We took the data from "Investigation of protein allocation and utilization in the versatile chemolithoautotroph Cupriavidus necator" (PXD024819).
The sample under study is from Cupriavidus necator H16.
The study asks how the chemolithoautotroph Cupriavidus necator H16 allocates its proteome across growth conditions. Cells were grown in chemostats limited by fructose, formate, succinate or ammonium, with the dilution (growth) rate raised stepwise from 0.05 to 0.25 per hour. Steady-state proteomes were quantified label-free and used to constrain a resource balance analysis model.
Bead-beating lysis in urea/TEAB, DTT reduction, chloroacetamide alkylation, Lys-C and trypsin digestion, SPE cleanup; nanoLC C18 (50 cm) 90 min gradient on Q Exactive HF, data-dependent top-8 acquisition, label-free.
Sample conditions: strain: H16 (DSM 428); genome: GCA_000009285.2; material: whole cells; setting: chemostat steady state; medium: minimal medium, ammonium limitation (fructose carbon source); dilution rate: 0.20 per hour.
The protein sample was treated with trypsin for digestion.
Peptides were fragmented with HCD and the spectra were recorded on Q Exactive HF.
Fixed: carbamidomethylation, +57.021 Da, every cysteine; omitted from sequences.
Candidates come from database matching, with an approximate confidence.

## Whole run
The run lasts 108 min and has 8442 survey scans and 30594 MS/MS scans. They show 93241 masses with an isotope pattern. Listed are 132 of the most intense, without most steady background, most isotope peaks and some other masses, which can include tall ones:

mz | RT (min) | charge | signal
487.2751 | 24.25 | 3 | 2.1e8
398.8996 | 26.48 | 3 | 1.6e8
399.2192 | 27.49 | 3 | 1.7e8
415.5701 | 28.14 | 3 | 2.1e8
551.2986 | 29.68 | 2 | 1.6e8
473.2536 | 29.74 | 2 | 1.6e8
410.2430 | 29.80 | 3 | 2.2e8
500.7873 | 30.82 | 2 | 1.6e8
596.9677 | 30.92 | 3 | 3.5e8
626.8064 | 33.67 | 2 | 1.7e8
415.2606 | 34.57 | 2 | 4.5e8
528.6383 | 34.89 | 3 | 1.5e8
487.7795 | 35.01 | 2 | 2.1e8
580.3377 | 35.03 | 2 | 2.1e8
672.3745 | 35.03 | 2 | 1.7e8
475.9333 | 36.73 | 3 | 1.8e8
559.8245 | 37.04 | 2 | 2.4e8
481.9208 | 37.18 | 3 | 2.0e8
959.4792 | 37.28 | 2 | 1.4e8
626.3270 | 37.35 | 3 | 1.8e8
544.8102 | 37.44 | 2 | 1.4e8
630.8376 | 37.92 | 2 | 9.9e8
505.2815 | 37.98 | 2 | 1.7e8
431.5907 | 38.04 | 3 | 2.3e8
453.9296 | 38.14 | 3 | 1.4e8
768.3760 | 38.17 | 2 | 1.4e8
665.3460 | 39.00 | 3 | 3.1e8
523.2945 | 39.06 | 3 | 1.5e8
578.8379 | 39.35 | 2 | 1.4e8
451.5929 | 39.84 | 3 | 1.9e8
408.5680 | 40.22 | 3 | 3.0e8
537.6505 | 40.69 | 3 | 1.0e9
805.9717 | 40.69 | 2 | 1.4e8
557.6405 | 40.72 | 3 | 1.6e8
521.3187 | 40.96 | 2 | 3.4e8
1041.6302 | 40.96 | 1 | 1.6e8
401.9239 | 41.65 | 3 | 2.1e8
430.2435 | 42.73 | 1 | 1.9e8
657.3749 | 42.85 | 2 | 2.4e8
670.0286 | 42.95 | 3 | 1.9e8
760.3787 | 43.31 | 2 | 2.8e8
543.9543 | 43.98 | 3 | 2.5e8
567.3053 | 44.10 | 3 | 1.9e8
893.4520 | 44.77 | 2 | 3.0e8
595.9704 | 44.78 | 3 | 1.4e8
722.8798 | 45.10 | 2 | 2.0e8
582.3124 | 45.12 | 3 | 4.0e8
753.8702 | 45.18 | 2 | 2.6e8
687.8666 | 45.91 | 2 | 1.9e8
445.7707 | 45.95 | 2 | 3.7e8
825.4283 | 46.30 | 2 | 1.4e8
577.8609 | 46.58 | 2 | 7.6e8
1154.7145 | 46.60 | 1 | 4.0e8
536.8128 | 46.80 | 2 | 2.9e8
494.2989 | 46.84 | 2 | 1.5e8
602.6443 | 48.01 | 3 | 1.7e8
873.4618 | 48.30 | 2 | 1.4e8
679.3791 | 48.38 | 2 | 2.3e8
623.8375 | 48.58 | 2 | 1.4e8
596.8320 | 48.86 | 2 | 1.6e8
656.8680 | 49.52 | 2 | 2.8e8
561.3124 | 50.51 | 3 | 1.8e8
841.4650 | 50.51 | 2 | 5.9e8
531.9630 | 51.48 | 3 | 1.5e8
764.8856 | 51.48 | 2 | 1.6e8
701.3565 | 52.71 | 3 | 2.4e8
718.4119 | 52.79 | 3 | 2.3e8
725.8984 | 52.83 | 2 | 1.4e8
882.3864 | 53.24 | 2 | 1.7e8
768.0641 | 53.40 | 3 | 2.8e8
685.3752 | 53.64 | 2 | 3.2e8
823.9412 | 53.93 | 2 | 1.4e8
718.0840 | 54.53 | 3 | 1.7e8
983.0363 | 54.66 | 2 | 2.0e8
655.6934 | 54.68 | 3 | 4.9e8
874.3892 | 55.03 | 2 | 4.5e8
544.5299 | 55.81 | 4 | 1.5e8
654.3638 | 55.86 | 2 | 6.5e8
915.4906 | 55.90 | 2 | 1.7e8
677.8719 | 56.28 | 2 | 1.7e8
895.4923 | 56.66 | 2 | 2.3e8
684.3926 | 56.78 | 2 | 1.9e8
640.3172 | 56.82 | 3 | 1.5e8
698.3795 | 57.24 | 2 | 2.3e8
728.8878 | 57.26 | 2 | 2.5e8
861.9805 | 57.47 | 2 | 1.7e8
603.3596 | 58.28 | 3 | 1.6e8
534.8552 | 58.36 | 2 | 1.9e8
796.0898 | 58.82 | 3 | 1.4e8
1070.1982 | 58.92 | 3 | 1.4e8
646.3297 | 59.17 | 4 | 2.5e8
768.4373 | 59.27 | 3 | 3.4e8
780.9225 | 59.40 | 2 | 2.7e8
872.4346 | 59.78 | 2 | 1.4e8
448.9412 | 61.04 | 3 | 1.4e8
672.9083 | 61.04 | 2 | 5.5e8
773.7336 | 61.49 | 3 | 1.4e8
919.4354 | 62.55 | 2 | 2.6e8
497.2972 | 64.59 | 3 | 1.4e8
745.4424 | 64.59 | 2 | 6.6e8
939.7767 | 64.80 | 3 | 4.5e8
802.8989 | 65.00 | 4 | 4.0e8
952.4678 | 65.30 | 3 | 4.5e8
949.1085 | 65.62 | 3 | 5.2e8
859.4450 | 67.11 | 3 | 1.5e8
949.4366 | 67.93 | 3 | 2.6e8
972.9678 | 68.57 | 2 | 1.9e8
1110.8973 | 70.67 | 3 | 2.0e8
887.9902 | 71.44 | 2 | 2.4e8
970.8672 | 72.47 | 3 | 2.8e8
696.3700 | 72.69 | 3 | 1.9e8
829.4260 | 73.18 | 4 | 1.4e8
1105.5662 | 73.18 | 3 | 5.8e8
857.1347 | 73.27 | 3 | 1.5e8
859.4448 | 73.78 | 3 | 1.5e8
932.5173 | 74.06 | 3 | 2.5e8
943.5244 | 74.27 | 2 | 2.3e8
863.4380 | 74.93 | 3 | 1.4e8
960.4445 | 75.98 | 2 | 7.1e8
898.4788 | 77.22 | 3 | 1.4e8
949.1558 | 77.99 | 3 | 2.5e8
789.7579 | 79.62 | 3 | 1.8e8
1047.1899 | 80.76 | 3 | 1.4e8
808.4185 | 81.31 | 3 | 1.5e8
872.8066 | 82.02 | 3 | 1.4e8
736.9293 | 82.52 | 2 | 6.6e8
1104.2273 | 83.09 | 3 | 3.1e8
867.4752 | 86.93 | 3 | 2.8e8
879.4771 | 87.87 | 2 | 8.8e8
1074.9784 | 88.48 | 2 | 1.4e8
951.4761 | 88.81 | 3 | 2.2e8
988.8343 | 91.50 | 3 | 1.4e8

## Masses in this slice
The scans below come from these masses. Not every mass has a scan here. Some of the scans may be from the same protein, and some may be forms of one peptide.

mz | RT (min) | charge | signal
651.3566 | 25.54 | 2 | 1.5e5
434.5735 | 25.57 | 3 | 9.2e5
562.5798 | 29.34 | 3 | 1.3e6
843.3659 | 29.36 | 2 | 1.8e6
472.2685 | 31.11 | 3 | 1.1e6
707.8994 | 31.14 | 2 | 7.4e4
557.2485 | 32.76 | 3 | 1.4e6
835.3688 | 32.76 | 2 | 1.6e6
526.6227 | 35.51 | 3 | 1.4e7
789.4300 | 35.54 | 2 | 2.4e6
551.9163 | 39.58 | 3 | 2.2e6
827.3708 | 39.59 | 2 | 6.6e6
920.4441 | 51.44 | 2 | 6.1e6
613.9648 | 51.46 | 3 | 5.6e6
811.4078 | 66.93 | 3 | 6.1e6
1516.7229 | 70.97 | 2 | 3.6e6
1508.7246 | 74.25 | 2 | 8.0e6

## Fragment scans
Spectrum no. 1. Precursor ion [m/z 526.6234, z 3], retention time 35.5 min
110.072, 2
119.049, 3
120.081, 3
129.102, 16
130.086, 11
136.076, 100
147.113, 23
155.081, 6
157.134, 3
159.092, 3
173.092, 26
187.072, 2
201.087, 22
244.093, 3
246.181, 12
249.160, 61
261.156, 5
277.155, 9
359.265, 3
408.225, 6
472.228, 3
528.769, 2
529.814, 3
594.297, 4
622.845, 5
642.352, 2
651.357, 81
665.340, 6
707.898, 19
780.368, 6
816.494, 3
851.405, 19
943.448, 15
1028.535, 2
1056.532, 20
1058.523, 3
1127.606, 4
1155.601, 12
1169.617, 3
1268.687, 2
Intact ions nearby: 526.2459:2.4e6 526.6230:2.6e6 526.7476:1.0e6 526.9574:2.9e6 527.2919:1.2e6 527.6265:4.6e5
Fragment ions: Y immonium = 136.076, y12++ = 651.357, a2 = 249.160, internal AE-CO = 173.092, y1 = 147.113, internal AE = 201.087, y13++ = 707.898, y1-H2O = 129.102, y2 = 246.181, y1-NH3 = 130.086, b2 = 277.155, y11++ = 622.845, y9++ = 529.814, y3 = 359.265, y7 = 816.494, internal GGE = 244.093, y12-H2O++ = 642.352, internal GE = 187.072
Peptide call: YLGGEELTRAEIVK
P(correct): 99%
Lower-ranked matches: nothing close

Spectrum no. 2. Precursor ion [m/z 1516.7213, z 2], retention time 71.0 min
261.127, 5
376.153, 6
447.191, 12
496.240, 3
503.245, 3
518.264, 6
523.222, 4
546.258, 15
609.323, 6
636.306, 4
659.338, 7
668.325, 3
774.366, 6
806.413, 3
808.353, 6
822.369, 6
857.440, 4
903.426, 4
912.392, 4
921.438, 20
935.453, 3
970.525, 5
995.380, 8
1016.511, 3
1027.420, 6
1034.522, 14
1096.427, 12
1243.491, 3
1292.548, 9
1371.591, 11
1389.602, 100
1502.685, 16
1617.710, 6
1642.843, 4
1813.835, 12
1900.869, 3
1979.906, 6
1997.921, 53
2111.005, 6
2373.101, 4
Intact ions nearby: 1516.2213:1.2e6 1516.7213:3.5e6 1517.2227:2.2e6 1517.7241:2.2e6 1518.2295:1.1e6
Fragment ions: y13 = 1389.602, y19 = 1997.921, b8 = 921.438, y14 = 1502.685, b5 = 546.258, b9 = 1034.522, y10 = 1096.427, y17 = 1813.835, b4 = 447.191, y13-H2O = 1371.591, y12 = 1292.548, y9 = 995.380, b6 = 659.338, b7 = 774.366, y20 = 2111.005, y15 = 1617.710, a5 = 518.264, y19-H2O = 1979.906, b3 = 376.153, internal PSPVDI = 609.323, b2 = 261.127, b9-CH4SO = 970.525, b8-CH4SO = 857.440, b8-H2O = 903.426, y22 = 2373.101, b15 = 1642.843, internal PSPVD = 496.240, y18 = 1900.869, b9-H2O = 1016.511
Peptide call: M[+15.9949]LDAVIDFLPSPVDIPPVTGTDEDDSEK via the M+1 peak
P(correct): 99%
Lower-ranked matches: nothing close

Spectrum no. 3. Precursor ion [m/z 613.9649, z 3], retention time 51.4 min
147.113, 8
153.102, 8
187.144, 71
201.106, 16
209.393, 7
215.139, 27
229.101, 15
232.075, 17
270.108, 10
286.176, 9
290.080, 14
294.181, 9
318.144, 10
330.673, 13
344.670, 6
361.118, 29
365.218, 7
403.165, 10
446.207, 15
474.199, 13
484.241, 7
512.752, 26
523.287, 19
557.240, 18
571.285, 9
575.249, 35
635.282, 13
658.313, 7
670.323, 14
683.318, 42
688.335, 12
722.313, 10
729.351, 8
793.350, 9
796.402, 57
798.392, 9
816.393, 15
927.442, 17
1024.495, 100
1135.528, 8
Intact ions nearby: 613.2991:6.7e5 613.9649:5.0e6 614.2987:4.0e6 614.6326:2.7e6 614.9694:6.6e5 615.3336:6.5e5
Fragment ions: y9 = 1024.495, a2 = 187.144, y7 = 796.402, y6 = 683.318, b5 = 575.249, internal ACE = 361.118, b2 = 215.139, y9++ = 512.752, y5 = 523.287, b5-H2O = 557.240, internal AC = 232.075, y8 = 927.442, internal PM-CO = 201.106, b4 = 446.207, internal PM = 229.101, b7 = 816.393, internal CE = 290.080, b6-H2O = 670.323, internal IACE = 474.199, b6 = 688.335, internal CEI = 403.165, b3 = 286.176, y2 = 294.181, y10-NH3 = 1135.528, y1 = 147.113, y3 = 365.218
Peptide call: TIACEIQPMLCGTAFK
P(correct): 99%
Lower-ranked matches: nothing close

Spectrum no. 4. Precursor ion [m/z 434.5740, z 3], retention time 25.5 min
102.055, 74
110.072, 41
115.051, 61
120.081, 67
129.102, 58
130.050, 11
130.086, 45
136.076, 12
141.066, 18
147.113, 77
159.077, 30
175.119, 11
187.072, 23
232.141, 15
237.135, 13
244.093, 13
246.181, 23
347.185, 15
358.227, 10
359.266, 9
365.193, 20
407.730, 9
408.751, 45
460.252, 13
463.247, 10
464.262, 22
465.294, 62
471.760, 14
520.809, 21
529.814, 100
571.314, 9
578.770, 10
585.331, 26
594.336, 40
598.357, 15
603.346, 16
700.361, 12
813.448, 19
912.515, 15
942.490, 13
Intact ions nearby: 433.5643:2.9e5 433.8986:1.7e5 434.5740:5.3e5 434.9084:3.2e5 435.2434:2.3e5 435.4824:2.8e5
Against scan 1, this peptide measures about 276.15 Da lighter. Recurring here: scan 1's y1, y2, y3 and y9++.
Fragment ions: y9++ = 529.814, y1 = 147.113, E immonium = 102.055, y8++ = 465.294, b2 = 115.051, y1-H2O = 129.102, y1-NH3 = 130.086, y7++ = 408.751, y10++ = 594.336, internal GE-CO = 159.077, y10-H2O++ = 585.331, internal GE = 187.072, y2 = 246.181, y9-H2O++ = 520.809, b3 = 244.093, y6++ = 358.227, y3 = 359.266
Peptide call: GGEELTRAEIVK
P(correct): 99%
Lower-ranked matches: nothing close

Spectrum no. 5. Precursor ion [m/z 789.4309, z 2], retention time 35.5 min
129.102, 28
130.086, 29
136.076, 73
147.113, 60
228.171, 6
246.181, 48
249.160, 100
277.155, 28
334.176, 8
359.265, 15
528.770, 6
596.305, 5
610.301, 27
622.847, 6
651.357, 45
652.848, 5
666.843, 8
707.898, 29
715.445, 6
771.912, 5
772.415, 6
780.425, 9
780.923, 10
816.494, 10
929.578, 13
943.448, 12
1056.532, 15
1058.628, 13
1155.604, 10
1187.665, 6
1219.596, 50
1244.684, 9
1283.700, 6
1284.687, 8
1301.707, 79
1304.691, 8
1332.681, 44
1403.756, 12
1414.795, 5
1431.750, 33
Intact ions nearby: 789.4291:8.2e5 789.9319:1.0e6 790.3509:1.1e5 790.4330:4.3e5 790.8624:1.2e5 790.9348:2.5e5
Same neutral mass as scan 1, at another charge and at about the same time. The peaks in common include that scan's b2, y1, y2, y3, y7, y11++, y12++ and y13++.
Fragment ions: a2 = 249.160, y12 = 1301.707, Y immonium = 136.076, y1 = 147.113, b11 = 1219.596, y2 = 246.181, y12++ = 651.357, b12 = 1332.681, b13 = 1431.750, y13++ = 707.898, y1-NH3 = 130.086, y1-H2O = 129.102, b2 = 277.155, b11++ = 610.301, y3 = 359.265, y9 = 1058.628, y8 = 929.578, a13 = 1403.756, y7 = 816.494, p-NH3++ = 780.923, y11 = 1244.684, p-H2O++ = 780.425, b12++ = 666.843, a12 = 1304.691, b3 = 334.176, y12-NH3 = 1284.687, y11++ = 622.847, y12-H2O = 1283.700, y2-H2O = 228.171, y10 = 1187.665, y6 = 715.445, y13 = 1414.795
Peptide call: YLGGEELTRAEIVK
P(correct): 99%
Lower-ranked matches: nothing close

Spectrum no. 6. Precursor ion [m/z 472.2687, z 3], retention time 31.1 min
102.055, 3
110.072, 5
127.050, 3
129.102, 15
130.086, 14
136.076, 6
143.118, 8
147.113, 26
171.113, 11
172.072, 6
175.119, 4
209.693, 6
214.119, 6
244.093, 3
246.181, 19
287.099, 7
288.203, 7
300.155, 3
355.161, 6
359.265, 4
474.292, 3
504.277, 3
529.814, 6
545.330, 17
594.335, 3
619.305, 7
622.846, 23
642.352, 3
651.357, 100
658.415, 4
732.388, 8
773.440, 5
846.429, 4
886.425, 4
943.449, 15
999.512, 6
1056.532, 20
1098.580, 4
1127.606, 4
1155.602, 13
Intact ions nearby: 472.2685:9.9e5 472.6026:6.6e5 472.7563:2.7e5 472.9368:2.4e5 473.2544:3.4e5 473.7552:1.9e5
Compared with scan 4, the neutral mass is about 113.08 Da heavier. Shared peaks include scan 4's y1, y2, y3, y9++ and y10++.
Fragment ions: y12++ = 651.357, y1 = 147.113, y11++ = 622.846, b10 = 1056.532, y2 = 246.181, y1-H2O = 129.102, y1-NH3 = 130.086, b2 = 171.113, a2 = 143.118, y9++ = 529.814, y3 = 359.265, y12-H2O++ = 642.352, y10++ = 594.335, internal GGE = 244.093, E immonium = 102.055
Peptide call: LGGEELTRAEIVK
P(correct): 99%
Lower-ranked matches: nothing close

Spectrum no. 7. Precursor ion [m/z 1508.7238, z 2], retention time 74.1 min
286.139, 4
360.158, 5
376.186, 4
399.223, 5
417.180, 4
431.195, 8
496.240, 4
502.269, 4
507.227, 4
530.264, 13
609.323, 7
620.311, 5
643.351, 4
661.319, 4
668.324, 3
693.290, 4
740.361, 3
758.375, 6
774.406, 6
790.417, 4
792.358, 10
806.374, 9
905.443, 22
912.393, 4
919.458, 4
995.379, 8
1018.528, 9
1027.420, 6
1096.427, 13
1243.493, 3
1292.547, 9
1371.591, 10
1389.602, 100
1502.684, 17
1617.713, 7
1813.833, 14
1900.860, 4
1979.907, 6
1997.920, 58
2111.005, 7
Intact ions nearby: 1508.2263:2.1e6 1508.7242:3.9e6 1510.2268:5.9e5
Fragment ions: y13 = 1389.602, y19 = 1997.920, b8 = 905.443, y14 = 1502.684, y17 = 1813.833, y10 = 1096.427, b5 = 530.264, y13-H2O = 1371.591, y12 = 1292.547, b9 = 1018.528, y9 = 995.379, b4 = 431.195, internal PSPVDI = 609.323, y15 = 1617.713, y20 = 2111.005, b7 = 758.375, y19-H2O = 1979.907, internal LDAV = 399.223, b3 = 360.158, internal IDF = 376.186, b6 = 643.351, a5 = 502.269, internal PSPVD = 496.240, internal DAV = 286.139, y18 = 1900.860, b7-H2O = 740.361
Peptide call: MLDAVIDFLPSPVDIPPVTGTDEDDSEK via the M+1 peak
P(correct): 99%
Lower-ranked matches: nothing close

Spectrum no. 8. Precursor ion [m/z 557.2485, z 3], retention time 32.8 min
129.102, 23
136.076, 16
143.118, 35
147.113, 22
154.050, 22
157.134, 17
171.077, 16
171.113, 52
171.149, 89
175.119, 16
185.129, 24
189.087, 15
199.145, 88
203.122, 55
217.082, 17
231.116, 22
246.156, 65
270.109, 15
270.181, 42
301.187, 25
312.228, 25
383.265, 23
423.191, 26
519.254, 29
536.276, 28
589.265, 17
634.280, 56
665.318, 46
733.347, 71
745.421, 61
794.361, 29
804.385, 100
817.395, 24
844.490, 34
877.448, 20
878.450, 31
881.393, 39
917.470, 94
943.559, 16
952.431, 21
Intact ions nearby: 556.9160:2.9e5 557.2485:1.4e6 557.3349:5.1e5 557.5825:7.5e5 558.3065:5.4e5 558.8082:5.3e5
Fragment ions: a2 = 203.122, y5 = 665.318, y7 = 881.393, y6 = 794.361, y4-NH3 = 519.254, y4 = 536.276, y3 = 423.191, y7-CH4SO = 817.395, y1-H2O = 129.102, b2 = 231.116, y1 = 147.113, y8 = 952.431, b6 = 589.265
Peptide call: MVESAAEASEELM[+15.9949]EK
P(correct): 99%
Lower-ranked matches: nothing close

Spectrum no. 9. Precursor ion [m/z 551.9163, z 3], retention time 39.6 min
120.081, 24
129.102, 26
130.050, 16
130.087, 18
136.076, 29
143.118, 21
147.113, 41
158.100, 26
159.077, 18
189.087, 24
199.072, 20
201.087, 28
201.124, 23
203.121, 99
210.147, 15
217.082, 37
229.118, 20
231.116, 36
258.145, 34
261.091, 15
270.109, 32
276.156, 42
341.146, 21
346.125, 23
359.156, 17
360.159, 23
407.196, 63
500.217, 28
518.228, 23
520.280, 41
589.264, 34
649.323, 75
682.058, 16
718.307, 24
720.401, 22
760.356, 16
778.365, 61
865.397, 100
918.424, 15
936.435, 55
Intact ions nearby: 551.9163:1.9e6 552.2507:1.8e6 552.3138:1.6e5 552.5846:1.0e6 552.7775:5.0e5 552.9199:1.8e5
Relative to scan 8, the neutral mass is about 16.00 Da lighter. Recurring here: that scan's b2, b6 and y1. Moved by the same mass: that scan's y3 to 407.196, y4 to 520.280, y5 to 649.323, y6 to 778.365, y7 to 865.397.
Fragment ions: y7 = 865.397, a2 = 203.121, y5 = 649.323, y3 = 407.196, y6 = 778.365, y8 = 936.435, y2 = 276.156, y4 = 520.280, y1 = 147.113, internal ES = 217.082, b2 = 231.116, y2-H2O = 258.145, b6 = 589.264, internal AE = 201.087, b5-H2O = 500.217, y1-H2O = 129.102, b7 = 718.307, internal ES-CO = 189.087, internal VE-CO = 201.124, b3 = 360.159, b5 = 518.228, internal SEE = 346.125, internal VE = 229.118, internal ES-H2O = 199.072, internal SA = 159.077, y1-NH3 = 130.087, internal ESAA = 359.156, y6-H2O = 760.356, y8-H2O = 918.424, internal ME = 261.091
Peptide call: MVESAAEASEELMEK
P(correct): 99%
Lower-ranked matches: nothing close

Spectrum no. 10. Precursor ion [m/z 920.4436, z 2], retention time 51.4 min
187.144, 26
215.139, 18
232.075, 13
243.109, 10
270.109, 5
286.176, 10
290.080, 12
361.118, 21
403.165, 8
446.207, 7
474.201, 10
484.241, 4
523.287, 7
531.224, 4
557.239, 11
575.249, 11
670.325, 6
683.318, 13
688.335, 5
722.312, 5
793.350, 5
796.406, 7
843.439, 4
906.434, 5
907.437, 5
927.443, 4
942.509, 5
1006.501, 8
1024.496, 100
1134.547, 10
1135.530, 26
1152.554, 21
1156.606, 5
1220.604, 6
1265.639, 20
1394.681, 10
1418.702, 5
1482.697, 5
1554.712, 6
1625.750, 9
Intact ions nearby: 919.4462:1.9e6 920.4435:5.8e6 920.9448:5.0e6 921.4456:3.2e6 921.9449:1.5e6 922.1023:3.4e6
The same neutral mass as scan 3, in a different charge state and at about the same time. Shared peaks include scan 3's b4, b5, b6, y5, y6, y7, y8 and y9.
Fragment ions: y9 = 1024.496, a2 = 187.144, y10-NH3 = 1135.530, internal ACE = 361.118, y10 = 1152.554, y11 = 1265.639, b2 = 215.139, internal AC = 232.075, y6 = 683.318, internal CE = 290.080, b5-H2O = 557.239, b5 = 575.249, y12 = 1394.681, internal IACE = 474.201, b3 = 286.176, y10-H2O = 1134.547, y14 = 1625.750, internal CEI = 403.165, y5 = 523.287, b4 = 446.207, y7 = 796.406, y13 = 1554.712, b6-H2O = 670.325, b6 = 688.335, y8 = 927.443, internal CEIQ = 531.224
Peptide call: TIACEIQPMLCGTAFK
P(correct): 99%
Lower-ranked matches: nothing close

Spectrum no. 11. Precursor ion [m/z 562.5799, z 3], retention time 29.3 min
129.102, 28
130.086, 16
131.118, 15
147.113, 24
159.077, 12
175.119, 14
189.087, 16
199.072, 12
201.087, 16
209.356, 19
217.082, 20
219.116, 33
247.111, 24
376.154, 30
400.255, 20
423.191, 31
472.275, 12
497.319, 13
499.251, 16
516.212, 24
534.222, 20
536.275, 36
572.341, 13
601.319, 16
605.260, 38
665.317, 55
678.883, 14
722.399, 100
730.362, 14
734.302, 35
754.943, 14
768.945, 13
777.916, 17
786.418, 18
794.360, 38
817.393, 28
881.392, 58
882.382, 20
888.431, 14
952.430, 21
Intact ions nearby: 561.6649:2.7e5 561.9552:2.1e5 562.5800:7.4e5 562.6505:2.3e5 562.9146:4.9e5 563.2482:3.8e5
Against scan 8, the neutral mass is about 15.99 Da heavier. Shared peaks include scan 8's y1, y3, y4, y5, y6, y7 and y8. Shifted by that mass: that scan's b2 to 247.111, b6 to 605.260.
Fragment ions: y7 = 881.392, y5 = 665.317, y6 = 794.360, b6 = 605.260, y4 = 536.275, b7 = 734.302, a2 = 219.116, y3 = 423.191, b3 = 376.154, y1-H2O = 129.102, y7-CH4SO = 817.393, y1 = 147.113, b2 = 247.111, b5-H2O = 516.212, y8 = 952.430, internal ES = 217.082, b5 = 534.222, internal AE = 201.087, y1-NH3 = 130.086, y5-CH4SO = 601.319, internal ES-CO = 189.087, y6-CH4SO = 730.362, y8-CH4SO = 888.431, internal ES-H2O = 199.072, y4-CH4SO = 472.275, internal SA = 159.077
Peptide call: M[+15.9949]VESAAEASEELM[+15.9949]EK
P(correct): 99%
Lower-ranked matches: nothing close

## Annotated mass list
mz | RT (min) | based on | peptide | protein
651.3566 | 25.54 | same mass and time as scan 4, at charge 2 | GGEELTRAEIVK | fusA
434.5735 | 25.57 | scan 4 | GGEELTRAEIVK | fusA
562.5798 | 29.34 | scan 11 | M[+15.9949]VESAAEASEELM[+15.9949]EK | fusA
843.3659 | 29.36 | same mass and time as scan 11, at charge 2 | M[+15.9949]VESAAEASEELM[+15.9949]EK | fusA
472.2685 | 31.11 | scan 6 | LGGEELTRAEIVK | fusA
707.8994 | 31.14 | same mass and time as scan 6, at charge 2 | LGGEELTRAEIVK | fusA
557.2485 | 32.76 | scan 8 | MVESAAEASEELM[+15.9949]EK | fusA
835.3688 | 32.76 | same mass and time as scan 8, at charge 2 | MVESAAEASEELM[+15.9949]EK | fusA
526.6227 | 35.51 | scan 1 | YLGGEELTRAEIVK | fusA
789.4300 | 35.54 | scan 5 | YLGGEELTRAEIVK | fusA
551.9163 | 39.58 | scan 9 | MVESAAEASEELMEK | fusA
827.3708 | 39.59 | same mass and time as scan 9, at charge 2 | MVESAAEASEELMEK | fusA
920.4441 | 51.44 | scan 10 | TIACEIQPMLCGTAFK | fusA
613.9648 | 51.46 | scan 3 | TIACEIQPMLCGTAFK | fusA
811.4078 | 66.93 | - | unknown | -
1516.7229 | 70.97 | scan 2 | M[+15.9949]LDAVIDFLPSPVDIPPVTGTDEDDSEK via the M+1 peak | fusA
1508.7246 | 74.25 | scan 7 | MLDAVIDFLPSPVDIPPVTGTDEDDSEK via the M+1 peak | fusA

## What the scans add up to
- Scans 1, 2, 3, 4, 5, 6, 7, 8, 9, 10 and 11: 6 peptides of Elongation factor G (fusA, Q0K611). These scans cover residues 222-250, 256-271 and 278-305 of its 702 residues.